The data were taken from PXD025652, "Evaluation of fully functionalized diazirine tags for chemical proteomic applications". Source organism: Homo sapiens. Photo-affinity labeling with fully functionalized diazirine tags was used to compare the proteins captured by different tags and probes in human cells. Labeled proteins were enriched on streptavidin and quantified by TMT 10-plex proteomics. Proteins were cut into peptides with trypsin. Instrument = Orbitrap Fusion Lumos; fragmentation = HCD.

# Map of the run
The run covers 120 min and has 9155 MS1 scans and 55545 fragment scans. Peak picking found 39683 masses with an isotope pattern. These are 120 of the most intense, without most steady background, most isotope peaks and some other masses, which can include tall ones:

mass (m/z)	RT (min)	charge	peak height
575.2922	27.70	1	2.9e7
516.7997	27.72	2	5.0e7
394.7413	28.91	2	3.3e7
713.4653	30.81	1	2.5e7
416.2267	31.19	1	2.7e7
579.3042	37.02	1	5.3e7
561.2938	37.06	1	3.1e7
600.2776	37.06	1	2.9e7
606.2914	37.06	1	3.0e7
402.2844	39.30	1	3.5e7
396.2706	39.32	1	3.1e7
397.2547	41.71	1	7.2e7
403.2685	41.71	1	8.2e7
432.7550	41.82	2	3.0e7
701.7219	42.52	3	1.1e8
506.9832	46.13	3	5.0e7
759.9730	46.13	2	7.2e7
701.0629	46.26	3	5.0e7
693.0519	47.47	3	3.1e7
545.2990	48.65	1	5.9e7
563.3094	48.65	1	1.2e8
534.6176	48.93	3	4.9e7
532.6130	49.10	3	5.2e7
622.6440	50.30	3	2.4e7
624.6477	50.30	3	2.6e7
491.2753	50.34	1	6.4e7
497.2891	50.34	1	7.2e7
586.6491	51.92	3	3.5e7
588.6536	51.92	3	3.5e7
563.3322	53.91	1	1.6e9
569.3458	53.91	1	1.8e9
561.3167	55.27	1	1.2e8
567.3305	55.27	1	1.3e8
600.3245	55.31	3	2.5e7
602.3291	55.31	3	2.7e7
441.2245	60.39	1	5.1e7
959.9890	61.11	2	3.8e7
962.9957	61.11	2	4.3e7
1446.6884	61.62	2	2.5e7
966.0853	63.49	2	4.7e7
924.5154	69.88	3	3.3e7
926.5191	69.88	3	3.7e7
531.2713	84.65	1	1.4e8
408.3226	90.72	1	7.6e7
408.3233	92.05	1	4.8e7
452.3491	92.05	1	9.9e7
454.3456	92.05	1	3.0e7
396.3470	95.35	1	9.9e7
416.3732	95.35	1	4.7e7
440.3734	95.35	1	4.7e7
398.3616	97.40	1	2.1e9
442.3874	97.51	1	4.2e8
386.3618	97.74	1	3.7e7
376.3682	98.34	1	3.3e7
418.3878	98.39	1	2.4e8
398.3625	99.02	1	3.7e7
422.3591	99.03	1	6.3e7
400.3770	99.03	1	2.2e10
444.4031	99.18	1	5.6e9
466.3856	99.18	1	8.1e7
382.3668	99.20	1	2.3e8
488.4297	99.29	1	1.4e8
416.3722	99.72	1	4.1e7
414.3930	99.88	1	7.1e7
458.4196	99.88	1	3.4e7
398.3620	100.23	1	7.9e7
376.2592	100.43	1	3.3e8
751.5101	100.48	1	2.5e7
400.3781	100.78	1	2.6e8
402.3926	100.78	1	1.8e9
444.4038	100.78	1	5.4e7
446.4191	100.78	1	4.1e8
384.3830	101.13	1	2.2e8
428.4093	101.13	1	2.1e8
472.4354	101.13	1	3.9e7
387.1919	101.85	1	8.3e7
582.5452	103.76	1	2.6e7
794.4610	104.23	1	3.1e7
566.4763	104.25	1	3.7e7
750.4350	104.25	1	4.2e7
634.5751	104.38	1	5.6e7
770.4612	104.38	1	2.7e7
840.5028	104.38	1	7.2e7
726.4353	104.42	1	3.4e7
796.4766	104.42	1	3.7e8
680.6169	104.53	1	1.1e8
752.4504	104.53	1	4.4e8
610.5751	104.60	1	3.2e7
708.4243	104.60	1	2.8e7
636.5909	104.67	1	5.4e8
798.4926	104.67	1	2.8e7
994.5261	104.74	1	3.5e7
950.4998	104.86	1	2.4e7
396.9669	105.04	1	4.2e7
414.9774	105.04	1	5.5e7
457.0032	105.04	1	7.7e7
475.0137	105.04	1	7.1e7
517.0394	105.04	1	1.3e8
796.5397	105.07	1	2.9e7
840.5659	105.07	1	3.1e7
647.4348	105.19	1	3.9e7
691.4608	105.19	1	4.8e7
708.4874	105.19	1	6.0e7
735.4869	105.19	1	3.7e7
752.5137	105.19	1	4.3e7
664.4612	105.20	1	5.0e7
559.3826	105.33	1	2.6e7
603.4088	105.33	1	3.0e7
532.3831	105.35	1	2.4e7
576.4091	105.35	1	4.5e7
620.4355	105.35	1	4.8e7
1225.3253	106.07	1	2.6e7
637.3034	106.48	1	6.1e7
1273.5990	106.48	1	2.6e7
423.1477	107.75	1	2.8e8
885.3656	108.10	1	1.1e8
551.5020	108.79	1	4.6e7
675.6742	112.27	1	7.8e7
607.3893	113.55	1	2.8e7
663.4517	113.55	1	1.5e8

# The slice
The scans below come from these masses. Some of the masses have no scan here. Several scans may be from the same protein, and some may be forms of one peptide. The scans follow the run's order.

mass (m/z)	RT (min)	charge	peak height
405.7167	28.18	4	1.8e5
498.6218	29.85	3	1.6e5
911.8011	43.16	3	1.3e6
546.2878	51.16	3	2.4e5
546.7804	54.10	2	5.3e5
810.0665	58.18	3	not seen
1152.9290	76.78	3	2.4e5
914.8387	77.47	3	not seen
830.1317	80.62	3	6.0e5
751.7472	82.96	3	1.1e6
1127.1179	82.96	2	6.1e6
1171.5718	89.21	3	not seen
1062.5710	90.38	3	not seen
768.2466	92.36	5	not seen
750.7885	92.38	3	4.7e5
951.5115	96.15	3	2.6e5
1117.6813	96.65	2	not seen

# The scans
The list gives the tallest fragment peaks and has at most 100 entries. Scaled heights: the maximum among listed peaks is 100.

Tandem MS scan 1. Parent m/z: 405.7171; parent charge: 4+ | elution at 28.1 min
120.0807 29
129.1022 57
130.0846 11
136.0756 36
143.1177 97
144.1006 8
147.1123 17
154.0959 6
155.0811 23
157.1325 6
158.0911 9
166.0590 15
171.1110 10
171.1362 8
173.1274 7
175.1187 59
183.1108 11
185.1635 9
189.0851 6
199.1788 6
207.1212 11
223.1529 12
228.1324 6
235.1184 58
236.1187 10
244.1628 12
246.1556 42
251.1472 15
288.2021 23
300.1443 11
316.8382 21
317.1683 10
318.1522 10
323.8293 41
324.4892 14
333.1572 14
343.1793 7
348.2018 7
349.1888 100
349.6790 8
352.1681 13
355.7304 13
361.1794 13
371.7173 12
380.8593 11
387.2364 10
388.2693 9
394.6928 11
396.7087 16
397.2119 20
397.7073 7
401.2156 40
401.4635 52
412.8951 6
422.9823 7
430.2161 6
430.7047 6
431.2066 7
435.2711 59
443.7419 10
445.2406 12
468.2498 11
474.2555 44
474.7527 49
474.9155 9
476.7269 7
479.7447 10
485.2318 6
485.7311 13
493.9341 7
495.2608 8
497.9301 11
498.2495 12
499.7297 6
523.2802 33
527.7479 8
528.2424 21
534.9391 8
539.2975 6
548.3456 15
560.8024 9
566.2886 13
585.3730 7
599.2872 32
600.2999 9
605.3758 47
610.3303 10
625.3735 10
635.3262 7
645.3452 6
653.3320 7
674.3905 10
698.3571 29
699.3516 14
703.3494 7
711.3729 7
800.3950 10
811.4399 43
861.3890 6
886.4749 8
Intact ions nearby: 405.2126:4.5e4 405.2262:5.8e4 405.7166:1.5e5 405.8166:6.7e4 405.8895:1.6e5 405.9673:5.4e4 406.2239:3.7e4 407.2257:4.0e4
Interpretation: QASGRPHGSHGLFLR (high)
Ions assigned: [(120.0807, "immonium F"), (158.0911, "y1-NH3"), (175.1187, "y1"), (288.2021, "y2"), (371.7173, "y6++"), (401.2156, "p-H2O++++"), (401.4635, "p-NH3++++"), (430.7047, "b9-H2O++"), (431.2066, "b9-NH3++"), (435.2711, "y3"), (443.7419, "y8++"), (445.2406, "y12+++"), (474.2555, "y13+++"), (497.9301, "y14+++"), (499.7297, "b10-NH3++"), (527.7479, "b11-H2O++"), (528.2424, "b11-NH3++"), (548.3456, "y4"), (560.8024, "y10++"), (605.3758, "y5"), (811.4399, "y7-H2O"), (861.3890, "b9-NH3"), (886.4749, "y8")]

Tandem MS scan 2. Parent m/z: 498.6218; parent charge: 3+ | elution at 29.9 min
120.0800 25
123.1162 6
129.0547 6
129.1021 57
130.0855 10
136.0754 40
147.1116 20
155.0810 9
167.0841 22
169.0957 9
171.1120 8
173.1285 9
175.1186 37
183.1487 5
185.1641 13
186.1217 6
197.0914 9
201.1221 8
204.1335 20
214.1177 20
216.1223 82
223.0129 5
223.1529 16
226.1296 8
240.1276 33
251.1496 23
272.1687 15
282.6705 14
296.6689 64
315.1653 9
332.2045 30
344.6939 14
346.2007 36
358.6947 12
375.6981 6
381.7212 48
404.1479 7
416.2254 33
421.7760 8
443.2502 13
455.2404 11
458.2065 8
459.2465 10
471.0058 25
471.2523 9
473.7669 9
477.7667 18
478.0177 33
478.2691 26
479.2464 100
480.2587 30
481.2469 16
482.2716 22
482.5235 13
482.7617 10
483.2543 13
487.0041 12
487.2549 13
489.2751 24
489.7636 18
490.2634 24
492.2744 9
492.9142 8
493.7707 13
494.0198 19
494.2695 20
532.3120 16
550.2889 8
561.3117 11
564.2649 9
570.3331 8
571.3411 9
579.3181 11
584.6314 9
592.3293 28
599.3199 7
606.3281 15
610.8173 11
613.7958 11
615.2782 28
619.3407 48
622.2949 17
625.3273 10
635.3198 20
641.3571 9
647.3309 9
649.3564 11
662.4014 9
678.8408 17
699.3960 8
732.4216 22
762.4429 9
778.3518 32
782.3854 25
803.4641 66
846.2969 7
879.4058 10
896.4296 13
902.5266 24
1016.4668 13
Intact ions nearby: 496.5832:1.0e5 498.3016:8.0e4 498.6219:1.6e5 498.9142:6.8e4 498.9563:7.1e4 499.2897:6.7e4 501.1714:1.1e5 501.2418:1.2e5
Interpretation: RQGHIVAISSIQGK (high)
Ions assigned: [(129.1021, "y1-H2O"), (130.0855, "y1-NH3"), (147.1116, "y1"), (186.1217, "y2-H2O"), (204.1335, "y2"), (240.1276, "b4++"), (296.6689, "b5++"), (315.1653, "y3-NH3"), (346.2007, "b6++"), (381.7212, "b7++"), (443.2502, "y9-NH3++"), (479.2464, "b4"), (532.3120, "y5"), (592.3293, "b5"), (619.3407, "y6"), (732.4216, "y7"), (762.4429, "b7"), (803.4641, "y8"), (902.5266, "y9")]

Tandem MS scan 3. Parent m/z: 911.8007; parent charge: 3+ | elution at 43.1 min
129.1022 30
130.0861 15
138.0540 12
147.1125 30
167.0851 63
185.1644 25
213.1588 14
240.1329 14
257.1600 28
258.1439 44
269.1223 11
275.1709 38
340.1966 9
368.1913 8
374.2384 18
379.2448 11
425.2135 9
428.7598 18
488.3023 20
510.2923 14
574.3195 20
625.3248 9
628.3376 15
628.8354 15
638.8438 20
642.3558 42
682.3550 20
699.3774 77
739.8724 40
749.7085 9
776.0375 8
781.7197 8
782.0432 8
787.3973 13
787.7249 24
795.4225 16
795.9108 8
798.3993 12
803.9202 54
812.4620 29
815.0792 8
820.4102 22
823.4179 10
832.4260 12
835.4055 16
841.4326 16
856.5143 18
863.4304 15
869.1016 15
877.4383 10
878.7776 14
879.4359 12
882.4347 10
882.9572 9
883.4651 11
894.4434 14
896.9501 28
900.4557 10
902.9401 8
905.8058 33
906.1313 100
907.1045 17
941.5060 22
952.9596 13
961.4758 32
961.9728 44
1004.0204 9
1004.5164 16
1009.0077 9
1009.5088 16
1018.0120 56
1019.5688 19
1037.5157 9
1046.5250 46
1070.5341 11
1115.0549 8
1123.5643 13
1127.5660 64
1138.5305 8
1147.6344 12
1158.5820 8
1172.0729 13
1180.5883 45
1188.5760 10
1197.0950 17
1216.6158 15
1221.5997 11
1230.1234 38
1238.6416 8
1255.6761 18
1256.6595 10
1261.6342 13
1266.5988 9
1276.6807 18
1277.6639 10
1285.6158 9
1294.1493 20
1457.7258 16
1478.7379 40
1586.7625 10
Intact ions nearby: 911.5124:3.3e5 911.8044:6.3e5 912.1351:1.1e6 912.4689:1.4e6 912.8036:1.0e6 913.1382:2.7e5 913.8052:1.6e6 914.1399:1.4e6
Interpretation: IVQAEGEAEAAKM[+15.9949]LGEALSKNPGYIK (very low)
Ions assigned: [(129.1022, "y1-H2O"), (130.0861, "y1-NH3"), (147.1125, "y1"), (185.1644, "a2"), (213.1588, "b2"), (269.1223, "int. NPG"), (340.1966, "int. KNP"), (510.2923, "y9++"), (638.8438, "y12++"), (798.3993, "b8"), (905.8058, "p-H2O+++"), (906.1313, "p-NH3+++"), (1004.0204, "y19++"), (1004.5164, "y19++ 13C"), (1019.5688, "y9"), (1070.5341, "b21-NH3++"), (1127.5660, "b22++"), (1180.5883, "b12-NH3"), (1188.5760, "y23-NH3++"), (1197.0950, "y23++"), (1276.6807, "y12"), (1285.6158, "b25-NH3++"), (1294.1493, "b25++"), (1457.7258, "b14")]

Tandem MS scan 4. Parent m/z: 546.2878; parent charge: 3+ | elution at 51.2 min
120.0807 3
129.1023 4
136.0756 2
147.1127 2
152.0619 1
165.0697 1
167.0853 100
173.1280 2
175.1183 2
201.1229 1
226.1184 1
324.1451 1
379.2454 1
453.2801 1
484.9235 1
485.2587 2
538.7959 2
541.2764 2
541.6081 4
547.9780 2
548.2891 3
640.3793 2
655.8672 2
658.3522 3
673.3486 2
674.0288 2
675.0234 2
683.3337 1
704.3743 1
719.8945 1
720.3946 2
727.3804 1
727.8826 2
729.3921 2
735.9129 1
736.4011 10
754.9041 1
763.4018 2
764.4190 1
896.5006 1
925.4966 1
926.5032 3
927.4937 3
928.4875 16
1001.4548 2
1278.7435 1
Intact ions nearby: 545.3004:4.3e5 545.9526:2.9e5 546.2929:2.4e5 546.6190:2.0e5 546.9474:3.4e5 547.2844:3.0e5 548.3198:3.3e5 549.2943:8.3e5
Interpretation: no reliable match

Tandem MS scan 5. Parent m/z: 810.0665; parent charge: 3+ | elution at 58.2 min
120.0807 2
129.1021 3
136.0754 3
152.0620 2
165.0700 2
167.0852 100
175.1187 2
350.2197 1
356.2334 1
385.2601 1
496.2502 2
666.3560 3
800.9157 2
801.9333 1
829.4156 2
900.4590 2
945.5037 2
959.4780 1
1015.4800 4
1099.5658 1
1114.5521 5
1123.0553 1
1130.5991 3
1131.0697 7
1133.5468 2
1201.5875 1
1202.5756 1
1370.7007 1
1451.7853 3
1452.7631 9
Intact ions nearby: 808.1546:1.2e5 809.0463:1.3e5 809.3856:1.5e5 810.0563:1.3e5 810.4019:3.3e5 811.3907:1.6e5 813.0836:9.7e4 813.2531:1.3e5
Interpretation: TNKFTYGFQNIVDAYGIGTYR (fairly high)
Ions assigned: [(120.0807, "immonium F"), (136.0754, "immonium Y"), (175.1187, "y1"), (496.2502, "y4"), (666.3560, "y6"), (829.4156, "y7"), (900.4590, "y8"), (959.4780, "b8"), (1015.4800, "y9"), (1114.5521, "y10")]

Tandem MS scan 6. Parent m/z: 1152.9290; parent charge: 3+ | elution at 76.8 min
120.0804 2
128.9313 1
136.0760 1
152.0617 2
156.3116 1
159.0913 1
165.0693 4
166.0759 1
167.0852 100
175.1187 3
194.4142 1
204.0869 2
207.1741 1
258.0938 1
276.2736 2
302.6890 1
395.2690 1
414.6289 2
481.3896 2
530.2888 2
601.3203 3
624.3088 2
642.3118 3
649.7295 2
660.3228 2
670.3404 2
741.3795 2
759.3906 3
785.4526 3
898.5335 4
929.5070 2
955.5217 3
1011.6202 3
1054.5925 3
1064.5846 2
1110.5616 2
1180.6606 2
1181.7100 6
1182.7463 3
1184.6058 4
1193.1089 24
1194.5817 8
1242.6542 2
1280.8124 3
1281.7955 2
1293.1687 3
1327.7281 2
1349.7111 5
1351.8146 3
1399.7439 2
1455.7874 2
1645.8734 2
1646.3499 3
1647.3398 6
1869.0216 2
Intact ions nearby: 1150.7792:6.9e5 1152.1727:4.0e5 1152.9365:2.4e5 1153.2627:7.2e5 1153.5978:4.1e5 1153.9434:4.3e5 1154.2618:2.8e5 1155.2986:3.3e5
Interpretation: AASTESLVLTVPC[+57.0215]GSDSTNSQAVGLLLALAAHFR (fairly high)
Ions assigned: [(120.0804, "immonium F"), (175.1187, "y1"), (530.2888, "y4"), (601.3203, "y5"), (642.3118, "b7-H2O"), (660.3228, "b7"), (741.3795, "b8-H2O"), (759.3906, "b8"), (785.4526, "y7"), (898.5335, "y8"), (955.5217, "b10-H2O"), (1011.6202, "y9"), (1054.5925, "b11-H2O"), (1064.5846, "y21++"), (1181.7100, "y11"), (1184.6058, "y23-NH3++"), (1193.1089, "y23++"), (1242.6542, "y24++"), (1280.8124, "y12"), (1293.1687, "y25++"), (1349.7111, "y26++"), (1351.8146, "y13"), (1455.7874, "y28++"), (1869.0216, "y18")]

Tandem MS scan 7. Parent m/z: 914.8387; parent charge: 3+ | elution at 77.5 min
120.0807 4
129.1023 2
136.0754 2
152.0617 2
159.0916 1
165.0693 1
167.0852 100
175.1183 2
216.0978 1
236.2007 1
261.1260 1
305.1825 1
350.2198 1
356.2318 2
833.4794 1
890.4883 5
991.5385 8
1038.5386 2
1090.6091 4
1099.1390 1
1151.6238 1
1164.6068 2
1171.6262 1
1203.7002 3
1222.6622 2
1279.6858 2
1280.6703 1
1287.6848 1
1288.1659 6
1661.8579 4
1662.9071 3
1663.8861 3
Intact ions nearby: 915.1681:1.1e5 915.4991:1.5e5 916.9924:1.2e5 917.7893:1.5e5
Interpretation: AWTKYQLFLAGLM[+15.9949]LVTGSINTLSAK (fairly high)
Ions assigned: [(120.0807, "immonium F"), (129.1023, "y1-H2O"), (136.0754, "immonium Y"), (159.0916, "immonium W"), (305.1825, "y3"), (833.4794, "y8"), (890.4883, "y9"), (991.5385, "y10"), (1038.5386, "b8"), (1090.6091, "y11"), (1151.6238, "b9"), (1203.7002, "y12"), (1222.6622, "b10"), (1279.6858, "b11")]

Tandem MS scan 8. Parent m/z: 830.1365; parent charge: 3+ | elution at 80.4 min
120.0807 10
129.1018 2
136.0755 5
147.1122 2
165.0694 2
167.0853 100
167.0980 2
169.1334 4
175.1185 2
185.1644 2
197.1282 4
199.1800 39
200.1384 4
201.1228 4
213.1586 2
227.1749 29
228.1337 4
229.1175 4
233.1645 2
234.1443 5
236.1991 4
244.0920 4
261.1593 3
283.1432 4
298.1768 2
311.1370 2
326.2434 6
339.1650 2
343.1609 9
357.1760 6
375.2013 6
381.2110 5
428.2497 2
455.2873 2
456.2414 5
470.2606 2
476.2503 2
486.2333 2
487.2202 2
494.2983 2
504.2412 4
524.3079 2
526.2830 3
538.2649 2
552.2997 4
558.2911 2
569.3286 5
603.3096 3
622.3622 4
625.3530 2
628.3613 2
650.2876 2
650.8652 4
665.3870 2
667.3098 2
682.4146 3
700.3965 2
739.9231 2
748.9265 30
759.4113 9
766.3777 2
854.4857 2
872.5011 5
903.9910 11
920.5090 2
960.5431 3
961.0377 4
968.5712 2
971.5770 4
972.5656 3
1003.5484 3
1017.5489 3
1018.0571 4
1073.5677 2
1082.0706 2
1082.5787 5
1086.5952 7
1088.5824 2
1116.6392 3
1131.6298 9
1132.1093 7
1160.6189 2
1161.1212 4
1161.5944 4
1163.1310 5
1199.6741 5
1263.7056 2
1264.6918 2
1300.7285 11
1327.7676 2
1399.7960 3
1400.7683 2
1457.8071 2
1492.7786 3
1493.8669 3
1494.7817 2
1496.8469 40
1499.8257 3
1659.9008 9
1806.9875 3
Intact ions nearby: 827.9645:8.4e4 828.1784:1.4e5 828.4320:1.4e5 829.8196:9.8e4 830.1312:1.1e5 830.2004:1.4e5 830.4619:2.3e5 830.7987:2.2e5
Interpretation: IIVENLFYPVTLDVLHQIFSK (fairly high)
Ions assigned: [(120.0807, "immonium F"), (129.1018, "y1-H2O"), (136.0755, "immonium Y"), (147.1122, "y1"), (169.1334, "int. PV-CO"), (185.1644, "int. IV-CO"), (197.1282, "int. PV"), (199.1800, "a2"), (200.1384, "int. NL-CO"), (201.1228, "int. VT"), (213.1586, "int. IV"), (227.1749, "b2"), (228.1337, "int. NL"), (229.1175, "int. VE"), (233.1645, "int. LF-CO"), (234.1443, "y2"), (244.0920, "int. EN"), (261.1593, "int. LF"), (283.1432, "int. FY-CO"), (298.1768, "int. PVT"), (311.1370, "int. FY"), (326.2434, "b3"), (339.1650, "int. ENL-H2O"), (343.1609, "int. VEN"), (357.1760, "int. ENL"), (375.2013, "int. NLF"), (381.2110, "y3"), (455.2873, "b4"), (456.2414, "int. IVEN"), (476.2503, "int. QIFS"), (494.2983, "y4"), (504.2412, "int. ENLF"), (526.2830, "int. PVTLD"), (538.2649, "int. NLFY"), (552.2997, "b5-NH3"), (569.3286, "b5"), (622.3622, "y5"), (625.3530, "int. PVTLDV"), (650.8652, "y11++"), (665.3870, "b6-NH3"), (682.4146, "b6"), (700.3965, "y12++"), (739.9231, "y13-H2O++"), (748.9265, "y13++"), (759.4113, "y6"), (854.4857, "y7-H2O"), (872.5011, "y7"), (903.9910, "y15++"), (960.5431, "y16++"), (961.0377, "y16++ 13C"), (971.5770, "y8"), (1017.5489, "y17++"), (1018.0571, "y17++ 13C"), (1073.5677, "y18-NH3++"), (1082.0706, "y18++"), (1082.5787, "y18++ 13C"), (1086.5952, "y9"), (1131.6298, "y19++"), (1163.1310, "b20-NH3++"), (1199.6741, "y10"), (1300.7285, "y11"), (1399.7960, "y12"), (1496.8469, "y13"), (1499.8257, "b13-H2O"), (1659.9008, "y14"), (1806.9875, "y15")]

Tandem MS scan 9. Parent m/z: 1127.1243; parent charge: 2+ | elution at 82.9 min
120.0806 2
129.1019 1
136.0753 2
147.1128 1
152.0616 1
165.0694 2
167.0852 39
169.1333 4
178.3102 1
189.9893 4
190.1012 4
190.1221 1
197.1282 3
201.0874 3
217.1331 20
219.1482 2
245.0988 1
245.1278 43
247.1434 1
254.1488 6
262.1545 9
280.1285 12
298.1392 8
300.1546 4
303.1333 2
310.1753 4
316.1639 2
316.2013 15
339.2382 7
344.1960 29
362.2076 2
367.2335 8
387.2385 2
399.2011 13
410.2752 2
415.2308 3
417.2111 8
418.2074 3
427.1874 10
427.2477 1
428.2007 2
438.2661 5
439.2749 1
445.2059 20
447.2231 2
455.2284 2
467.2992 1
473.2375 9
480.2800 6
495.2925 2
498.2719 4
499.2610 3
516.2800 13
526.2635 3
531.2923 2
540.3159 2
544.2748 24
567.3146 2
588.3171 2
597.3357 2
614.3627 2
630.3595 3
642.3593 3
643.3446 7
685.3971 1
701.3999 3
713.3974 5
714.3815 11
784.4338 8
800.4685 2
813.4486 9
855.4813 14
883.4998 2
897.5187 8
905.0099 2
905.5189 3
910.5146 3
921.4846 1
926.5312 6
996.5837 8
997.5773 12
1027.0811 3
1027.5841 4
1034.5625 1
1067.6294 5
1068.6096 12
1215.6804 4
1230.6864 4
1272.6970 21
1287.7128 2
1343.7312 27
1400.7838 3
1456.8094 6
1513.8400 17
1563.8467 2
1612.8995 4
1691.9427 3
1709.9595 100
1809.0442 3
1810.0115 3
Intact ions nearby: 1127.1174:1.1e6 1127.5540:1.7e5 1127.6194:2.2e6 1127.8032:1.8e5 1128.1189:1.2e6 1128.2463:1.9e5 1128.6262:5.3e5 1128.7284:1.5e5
Interpretation: EAPFVPVGIAGFAAIVAYGLYK (fairly high)
Ions assigned: [(120.0806, "immonium F"), (129.1019, "y1-H2O"), (136.0753, "immonium Y"), (147.1128, "y1"), (169.1333, "int. VP-CO"), (197.1282, "int. VP"), (201.0874, "b2"), (217.1331, "int. PF-CO"), (219.1482, "int. FV-CO"), (245.1278, "int. PF"), (247.1434, "int. FV"), (254.1488, "int. PVG"), (280.1285, "b3-H2O"), (298.1392, "b3"), (310.1753, "y2"), (316.1639, "int. APF"), (344.1960, "int. PFV"), (367.2335, "int. PVGI"), (415.2308, "int. APFV"), (417.2111, "a4"), (445.2059, "b4"), (480.2800, "y4"), (495.2925, "int. PVGIAG"), (516.2800, "a5"), (526.2635, "b5-H2O"), (540.3159, "int. PFVPV"), (544.2748, "b5"), (597.3357, "int. PFVPVG"), (643.3446, "y5"), (714.3815, "y6"), (813.4486, "y7"), (855.4813, "y17++"), (905.0099, "y18++"), (905.5189, "y18++ 13C"), (926.5312, "y8"), (997.5773, "y9"), (1027.0811, "y20++"), (1027.5841, "y20++ 13C"), (1068.6096, "y10"), (1215.6804, "y11"), (1272.6970, "y12"), (1343.7312, "y13"), (1456.8094, "y14"), (1513.8400, "y15"), (1612.8995, "y16"), (1709.9595, "y17"), (1809.0442, "y18")]

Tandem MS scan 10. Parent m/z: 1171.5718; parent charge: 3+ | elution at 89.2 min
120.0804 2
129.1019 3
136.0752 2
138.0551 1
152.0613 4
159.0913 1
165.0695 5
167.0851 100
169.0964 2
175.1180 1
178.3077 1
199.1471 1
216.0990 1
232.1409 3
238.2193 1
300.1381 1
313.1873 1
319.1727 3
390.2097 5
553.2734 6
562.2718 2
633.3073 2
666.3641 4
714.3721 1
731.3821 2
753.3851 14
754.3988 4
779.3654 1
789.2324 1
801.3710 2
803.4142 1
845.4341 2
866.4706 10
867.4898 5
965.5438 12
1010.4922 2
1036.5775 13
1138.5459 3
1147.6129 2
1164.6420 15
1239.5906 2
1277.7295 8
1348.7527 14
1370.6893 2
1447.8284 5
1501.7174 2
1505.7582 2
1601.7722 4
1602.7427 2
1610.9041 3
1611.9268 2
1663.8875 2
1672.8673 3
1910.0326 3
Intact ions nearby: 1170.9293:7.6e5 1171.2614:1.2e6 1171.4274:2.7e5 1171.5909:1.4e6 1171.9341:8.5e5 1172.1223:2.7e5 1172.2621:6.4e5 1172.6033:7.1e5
Interpretation: EKMTQIM[+15.9949]FEAFNTPAM[+15.9949]YVAIQAVLSLYASGR (low); alternatively EKM[+15.9949]TQIM[+15.9949]FEAFNTPAMYVAIQAVLSLYASGR (low)
Ions assigned, assuming the first: [(120.0804, "immonium F"), (136.0752, "immonium Y"), (169.0964, "int. PA"), (175.1180, "y1"), (216.0990, "int. NT"), (232.1409, "y2"), (313.1873, "int. AIQ"), (319.1727, "y3"), (390.2097, "y4"), (553.2734, "y5"), (666.3641, "y6"), (731.3821, "b6"), (753.3851, "y7"), (866.4706, "y8"), (965.5438, "y9"), (1036.5775, "y10"), (1147.6129, "y11-NH3"), (1164.6420, "y11"), (1277.7295, "y12"), (1348.7527, "y13"), (1447.8284, "y14"), (1610.9041, "y15")]

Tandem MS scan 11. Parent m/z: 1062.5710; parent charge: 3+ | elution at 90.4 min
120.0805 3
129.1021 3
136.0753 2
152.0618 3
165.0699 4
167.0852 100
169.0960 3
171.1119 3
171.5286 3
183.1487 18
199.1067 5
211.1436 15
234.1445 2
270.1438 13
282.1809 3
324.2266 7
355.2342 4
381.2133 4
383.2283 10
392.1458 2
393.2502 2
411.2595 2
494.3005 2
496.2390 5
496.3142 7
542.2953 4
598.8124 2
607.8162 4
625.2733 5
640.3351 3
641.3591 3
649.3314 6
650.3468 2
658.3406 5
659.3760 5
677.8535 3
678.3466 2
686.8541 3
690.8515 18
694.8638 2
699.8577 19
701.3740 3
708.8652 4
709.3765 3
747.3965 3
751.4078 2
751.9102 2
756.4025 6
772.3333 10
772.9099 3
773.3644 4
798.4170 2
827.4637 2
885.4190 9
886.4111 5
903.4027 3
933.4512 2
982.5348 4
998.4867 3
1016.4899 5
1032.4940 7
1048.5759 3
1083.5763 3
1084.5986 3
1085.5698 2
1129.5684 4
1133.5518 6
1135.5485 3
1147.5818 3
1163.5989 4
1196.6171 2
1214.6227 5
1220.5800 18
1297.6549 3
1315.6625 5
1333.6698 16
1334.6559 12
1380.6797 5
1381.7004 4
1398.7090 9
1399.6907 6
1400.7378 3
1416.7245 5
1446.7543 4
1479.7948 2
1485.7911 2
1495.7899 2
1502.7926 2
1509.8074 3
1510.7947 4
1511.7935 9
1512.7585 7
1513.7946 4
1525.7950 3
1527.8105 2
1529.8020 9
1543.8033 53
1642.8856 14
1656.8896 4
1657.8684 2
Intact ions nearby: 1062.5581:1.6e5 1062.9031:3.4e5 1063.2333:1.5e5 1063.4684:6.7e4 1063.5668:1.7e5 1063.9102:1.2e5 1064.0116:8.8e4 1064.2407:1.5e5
Interpretation: TPAIIYSVHTMTTLIPILSTFLFEDFSK (fairly high)
Ions assigned: [(120.0805, "immonium F"), (129.1021, "y1-H2O"), (136.0753, "immonium Y"), (169.0960, "int. PA"), (171.1119, "a2"), (183.1487, "int. IP-CO"), (199.1067, "b2"), (211.1436, "int. IP"), (234.1445, "y2"), (270.1438, "b3"), (282.1809, "int. PAI"), (324.2266, "int. LIP"), (355.2342, "a4"), (381.2133, "y3"), (383.2283, "b4"), (392.1458, "int. FED"), (411.2595, "int. PILS"), (496.2390, "y4"), (496.3142, "b5"), (542.2953, "b10++"), (598.8124, "b11-H2O++"), (607.8162, "b11++"), (641.3591, "b6-H2O"), (649.3314, "b12-H2O++"), (658.3406, "b12++"), (659.3760, "b6"), (699.8577, "b13-H2O++"), (708.8652, "b13++"), (756.4025, "b14-H2O++"), (827.4637, "b8-H2O"), (982.5348, "b9"), (1032.4940, "y8"), (1083.5763, "b10"), (1133.5518, "y9"), (1196.6171, "b11-H2O"), (1214.6227, "b11"), (1220.5800, "y10"), (1297.6549, "b12-H2O"), (1315.6625, "b12"), (1333.6698, "y11"), (1398.7090, "b13-H2O"), (1416.7245, "b13"), (1446.7543, "y12"), (1485.7911, "y26-NH3++"), (1511.7935, "b14-H2O"), (1525.7950, "y13-H2O"), (1529.8020, "b14"), (1543.8033, "y13"), (1642.8856, "b15"), (1656.8896, "y14")]

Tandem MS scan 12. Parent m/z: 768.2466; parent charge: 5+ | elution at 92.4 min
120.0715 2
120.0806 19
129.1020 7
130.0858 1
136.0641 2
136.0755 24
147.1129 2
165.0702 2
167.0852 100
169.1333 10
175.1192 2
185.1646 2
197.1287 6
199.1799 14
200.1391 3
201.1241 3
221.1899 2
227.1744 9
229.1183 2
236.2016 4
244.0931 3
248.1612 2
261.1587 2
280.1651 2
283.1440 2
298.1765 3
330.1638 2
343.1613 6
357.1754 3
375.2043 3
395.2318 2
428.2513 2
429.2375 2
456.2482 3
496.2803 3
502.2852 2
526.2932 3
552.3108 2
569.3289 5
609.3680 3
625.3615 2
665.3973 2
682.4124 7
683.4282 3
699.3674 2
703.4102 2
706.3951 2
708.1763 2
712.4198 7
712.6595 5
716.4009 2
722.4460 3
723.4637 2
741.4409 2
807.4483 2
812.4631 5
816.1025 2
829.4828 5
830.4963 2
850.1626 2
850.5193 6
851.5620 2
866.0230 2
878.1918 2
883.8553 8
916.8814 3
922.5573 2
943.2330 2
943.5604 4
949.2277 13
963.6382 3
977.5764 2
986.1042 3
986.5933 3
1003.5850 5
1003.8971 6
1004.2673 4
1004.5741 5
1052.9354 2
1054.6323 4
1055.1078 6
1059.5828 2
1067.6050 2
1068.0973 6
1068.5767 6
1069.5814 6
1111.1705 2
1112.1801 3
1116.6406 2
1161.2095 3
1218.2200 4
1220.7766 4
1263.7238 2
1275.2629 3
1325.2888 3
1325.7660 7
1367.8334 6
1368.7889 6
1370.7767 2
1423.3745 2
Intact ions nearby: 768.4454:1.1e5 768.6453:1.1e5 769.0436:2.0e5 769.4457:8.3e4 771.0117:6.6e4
Compared with scan 8, this peptide measures about 1348.81 Da heavier. Shared peaks include scan 8's b2, b5, b6 and y1. Shifted by that mass, divided by the ion's charge: scan 8's y11++ to 1325.2888 (y23++ here).
Interpretation: IIVENLFYPVTLDVLHQIFSKFGTVLKIITFTK (high)
Ions assigned: [(120.0806, "immonium F"), (129.1020, "y1-H2O"), (130.0858, "y1-NH3"), (136.0755, "immonium Y"), (147.1129, "y1"), (199.1799, "a2"), (227.1744, "b2"), (248.1612, "y2"), (280.1651, "int. PVT-H2O"), (298.1765, "int. PVT"), (343.1613, "int. VEN"), (375.2043, "int. NLF"), (395.2318, "y3"), (429.2375, "int. VTLD"), (456.2482, "int. IVEN"), (496.2803, "y4"), (526.2932, "int. PVTLD"), (552.3108, "b5-NH3"), (569.3289, "b5"), (609.3680, "y5"), (625.3615, "int. PVTLDV"), (665.3973, "b6-NH3"), (682.4124, "b6"), (703.4102, "y18+++"), (722.4460, "y6"), (812.4631, "y21+++"), (829.4828, "b7"), (850.1626, "y22+++"), (883.8553, "y23+++"), (916.8814, "y24+++"), (949.2277, "y25+++"), (963.6382, "y8"), (977.5764, "y17-NH3++"), (986.1042, "y17++"), (1003.5850, "y26+++"), (1054.6323, "y18++"), (1111.1705, "y19++"), (1218.2200, "y21++"), (1220.7766, "y11"), (1325.2888, "y23++"), (1367.8334, "y12")]

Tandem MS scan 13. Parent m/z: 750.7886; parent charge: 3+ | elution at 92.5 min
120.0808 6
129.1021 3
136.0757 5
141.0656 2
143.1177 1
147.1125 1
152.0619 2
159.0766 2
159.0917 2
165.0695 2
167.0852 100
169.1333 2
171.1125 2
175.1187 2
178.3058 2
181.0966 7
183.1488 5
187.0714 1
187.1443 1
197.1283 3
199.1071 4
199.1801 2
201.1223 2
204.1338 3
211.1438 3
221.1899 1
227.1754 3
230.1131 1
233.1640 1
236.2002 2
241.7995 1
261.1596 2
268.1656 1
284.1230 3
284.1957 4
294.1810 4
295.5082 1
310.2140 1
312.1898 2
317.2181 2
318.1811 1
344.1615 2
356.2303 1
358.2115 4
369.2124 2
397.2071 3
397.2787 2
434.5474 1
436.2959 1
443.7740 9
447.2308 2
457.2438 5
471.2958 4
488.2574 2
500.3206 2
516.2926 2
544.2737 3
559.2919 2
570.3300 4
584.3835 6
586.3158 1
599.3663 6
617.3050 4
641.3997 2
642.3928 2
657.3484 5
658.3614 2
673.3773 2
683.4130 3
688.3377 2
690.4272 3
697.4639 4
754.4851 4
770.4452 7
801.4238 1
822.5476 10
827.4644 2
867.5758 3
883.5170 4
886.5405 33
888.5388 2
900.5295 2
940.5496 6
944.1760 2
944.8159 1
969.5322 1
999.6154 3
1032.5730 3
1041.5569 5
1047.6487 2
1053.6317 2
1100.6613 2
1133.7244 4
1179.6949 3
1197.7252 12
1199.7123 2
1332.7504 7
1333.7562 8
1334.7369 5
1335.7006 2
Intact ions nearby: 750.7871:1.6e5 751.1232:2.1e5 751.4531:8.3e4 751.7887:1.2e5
Interpretation: ADPLFLLIGLPTIPVM[+15.9949]LILGK (high)
Ions assigned: [(120.0808, "immonium F"), (129.1021, "y1-H2O"), (147.1125, "y1"), (159.0766, "a2"), (187.0714, "b2"), (204.1338, "y2"), (268.1656, "int. GLP"), (284.1230, "b3"), (284.1957, "int. LIG"), (294.1810, "int. LPT-H2O"), (310.2140, "int. IPV"), (312.1898, "int. LPT"), (317.2181, "y3"), (344.1615, "int. PVM[+15.9949]"), (358.2115, "int. PLF"), (369.2124, "a4"), (397.2071, "b4"), (397.2787, "int. LLIG"), (443.7740, "y8++"), (457.2438, "int. IPVM[+15.9949]"), (471.2958, "int. PLFL"), (500.3206, "y9++"), (544.2737, "b5"), (570.3300, "int. PVM[+15.9949]LI"), (584.3835, "int. PLFLL"), (599.3663, "y11++"), (683.4130, "int. PVM[+15.9949]LIL"), (690.4272, "y6"), (697.4639, "int. PLFLLI"), (770.4452, "b7"), (822.5476, "y8-CH4SO"), (883.5170, "b8"), (886.5405, "y8"), (940.5496, "b9"), (999.6154, "y9"), (1053.6317, "b10"), (1100.6613, "y10"), (1133.7244, "y11-CH4SO"), (1197.7252, "y11")]

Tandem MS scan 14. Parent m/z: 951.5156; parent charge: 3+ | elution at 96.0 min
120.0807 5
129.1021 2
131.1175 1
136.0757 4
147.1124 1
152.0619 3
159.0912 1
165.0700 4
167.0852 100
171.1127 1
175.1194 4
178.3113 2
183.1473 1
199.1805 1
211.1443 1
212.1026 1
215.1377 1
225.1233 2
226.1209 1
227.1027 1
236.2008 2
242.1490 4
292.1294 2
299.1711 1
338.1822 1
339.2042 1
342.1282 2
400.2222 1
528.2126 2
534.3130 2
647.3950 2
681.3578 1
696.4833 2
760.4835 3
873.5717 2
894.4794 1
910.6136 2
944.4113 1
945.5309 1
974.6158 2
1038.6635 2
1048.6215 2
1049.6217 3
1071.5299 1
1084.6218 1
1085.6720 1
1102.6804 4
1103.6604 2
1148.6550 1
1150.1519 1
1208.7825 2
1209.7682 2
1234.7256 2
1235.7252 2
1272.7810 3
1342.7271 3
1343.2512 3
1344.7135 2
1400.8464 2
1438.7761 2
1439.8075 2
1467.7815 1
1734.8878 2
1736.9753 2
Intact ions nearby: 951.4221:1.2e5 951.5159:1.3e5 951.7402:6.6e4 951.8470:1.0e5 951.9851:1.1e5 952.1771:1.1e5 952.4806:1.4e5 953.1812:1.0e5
Interpretation: LQPEDWTSLDGPLQGLQTLLLM[+15.9949]VLR (fairly high)
Ions assigned: [(159.0912, "immonium W"), (175.1194, "y1"), (225.1233, "b2-NH3"), (242.1490, "b2"), (339.2042, "b3"), (534.3130, "y4"), (647.3950, "y5"), (696.4833, "y6-CH4SO"), (760.4835, "y6"), (873.5717, "y7"), (910.6136, "y8-CH4SO"), (945.5309, "p-H2O+++"), (974.6158, "y8"), (1102.6804, "y9"), (1208.7825, "y11-CH4SO"), (1272.7810, "y11"), (1400.8464, "y12")]

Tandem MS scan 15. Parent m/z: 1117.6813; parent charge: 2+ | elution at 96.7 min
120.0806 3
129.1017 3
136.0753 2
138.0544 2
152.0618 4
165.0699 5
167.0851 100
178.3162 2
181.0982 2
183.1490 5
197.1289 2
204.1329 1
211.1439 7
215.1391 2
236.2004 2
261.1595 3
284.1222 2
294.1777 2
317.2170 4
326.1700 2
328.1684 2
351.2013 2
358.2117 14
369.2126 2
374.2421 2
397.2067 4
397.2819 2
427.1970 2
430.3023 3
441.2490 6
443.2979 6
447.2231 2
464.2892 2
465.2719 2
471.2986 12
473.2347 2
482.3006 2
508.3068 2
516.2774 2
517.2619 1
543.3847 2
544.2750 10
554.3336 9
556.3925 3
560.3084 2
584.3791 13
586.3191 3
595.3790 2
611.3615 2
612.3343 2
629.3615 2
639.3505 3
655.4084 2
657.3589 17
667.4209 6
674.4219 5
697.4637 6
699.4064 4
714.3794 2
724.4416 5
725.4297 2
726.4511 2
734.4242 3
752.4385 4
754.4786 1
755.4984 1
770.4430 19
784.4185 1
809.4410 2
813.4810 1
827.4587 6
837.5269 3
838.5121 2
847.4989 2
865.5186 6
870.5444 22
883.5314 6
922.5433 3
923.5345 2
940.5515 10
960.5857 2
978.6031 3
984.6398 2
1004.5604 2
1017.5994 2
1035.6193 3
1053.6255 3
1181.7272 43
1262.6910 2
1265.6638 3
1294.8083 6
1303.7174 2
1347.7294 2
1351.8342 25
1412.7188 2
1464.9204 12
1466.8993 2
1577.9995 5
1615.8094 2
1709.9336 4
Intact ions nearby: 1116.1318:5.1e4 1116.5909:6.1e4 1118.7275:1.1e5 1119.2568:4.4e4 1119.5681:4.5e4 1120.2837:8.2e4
Against scan 13, the neutral mass is about 16.00 Da lighter. The peaks in common include scan 13's b4, b5, b7, b8, b9, b10, y2 and y3. Moved by the same mass: scan 13's y6 to 674.4219, y8 to 870.5444, y11 to 1181.7272.
Interpretation: ADPLFLLIGLPTIPVMLILGK (high)
Ions assigned: [(120.0806, "immonium F"), (129.1017, "y1-H2O"), (183.1490, "int. PL-CO"), (197.1289, "int. PV"), (204.1329, "y2"), (211.1439, "int. PL"), (215.1391, "int. TI"), (261.1595, "int. LF"), (284.1222, "b3"), (317.2170, "y3"), (326.1700, "int. DPL"), (328.1684, "int. PVM"), (358.2117, "int. PLF"), (369.2126, "a4"), (374.2421, "int. LFL"), (397.2067, "b4"), (397.2819, "int. LLIG"), (430.3023, "y4"), (441.2490, "int. IPVM"), (471.2986, "int. PLFL"), (473.2347, "int. DPLF"), (516.2774, "a5"), (543.3847, "y5"), (544.2750, "b5"), (554.3336, "int. PVMLI"), (584.3791, "int. PLFLL"), (629.3615, "a6"), (639.3505, "b6-H2O"), (657.3589, "b6"), (667.4209, "y13-H2O++"), (674.4219, "y6"), (697.4637, "int. PLFLLI"), (724.4416, "y14-NH3++"), (752.4385, "b7-H2O"), (770.4430, "b7"), (837.5269, "y16-NH3++"), (865.5186, "b8-H2O"), (870.5444, "y8"), (883.5314, "b8"), (922.5433, "b9-H2O"), (940.5515, "b9"), (1035.6193, "b10-H2O"), (1053.6255, "b10"), (1181.7272, "y11"), (1294.8083, "y12"), (1351.8342, "y13"), (1464.9204, "y14"), (1577.9995, "y15")]

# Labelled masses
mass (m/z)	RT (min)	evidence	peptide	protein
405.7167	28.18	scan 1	QASGRPHGSHGLFLR	GPAA1
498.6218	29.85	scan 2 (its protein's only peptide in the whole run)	RQGHIVAISSIQGK	DHRS7B (rests on one peptide)
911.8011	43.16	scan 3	IVQAEGEAEAAKM[+15.9949]LGEALSKNPGYIK (only a guess)	PHB2, if the peptide is right
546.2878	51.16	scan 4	unknown	-
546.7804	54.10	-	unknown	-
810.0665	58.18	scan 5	TNKFTYGFQNIVDAYGIGTYR	ATP6V0A1
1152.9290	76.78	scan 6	AASTESLVLTVPC[+57.0215]GSDSTNSQAVGLLLALAAHFR	GPAA1
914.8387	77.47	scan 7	AWTKYQLFLAGLM[+15.9949]LVTGSINTLSAK	SLC35F6
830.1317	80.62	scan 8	IIVENLFYPVTLDVLHQIFSK	PTBP1
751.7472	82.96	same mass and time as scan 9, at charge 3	EAPFVPVGIAGFAAIVAYGLYK	HIGD1A
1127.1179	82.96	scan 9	EAPFVPVGIAGFAAIVAYGLYK	HIGD1A
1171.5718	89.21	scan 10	EKMTQIM[+15.9949]FEAFNTPAM[+15.9949]YVAIQAVLSLYASGR (site uncertain)	ACTBL2
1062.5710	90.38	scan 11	TPAIIYSVHTMTTLIPILSTFLFEDFSK	TMEM97
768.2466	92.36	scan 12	IIVENLFYPVTLDVLHQIFSKFGTVLKIITFTK	PTBP1
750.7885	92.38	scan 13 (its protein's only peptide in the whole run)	ADPLFLLIGLPTIPVM[+15.9949]LILGK	MARCHF5 (rests on one peptide)
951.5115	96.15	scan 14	LQPEDWTSLDGPLQGLQTLLLM[+15.9949]VLR	GPAA1
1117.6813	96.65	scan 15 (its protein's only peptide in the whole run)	ADPLFLLIGLPTIPVMLILGK	MARCHF5 (rests on one peptide)

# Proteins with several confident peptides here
- Scans 1, 6 and 14: 3 peptides of GPI-anchor transamidase component GPAA1 (GPAA1, O43292). These scans cover residues 138-171 and 272-311 of its 621 residues.
- Scans 8 and 12: 2 peptides of Polypyrimidine tract-binding protein 1 (PTBP1, P26599). These scans cover residues 186-218 of its 557 residues.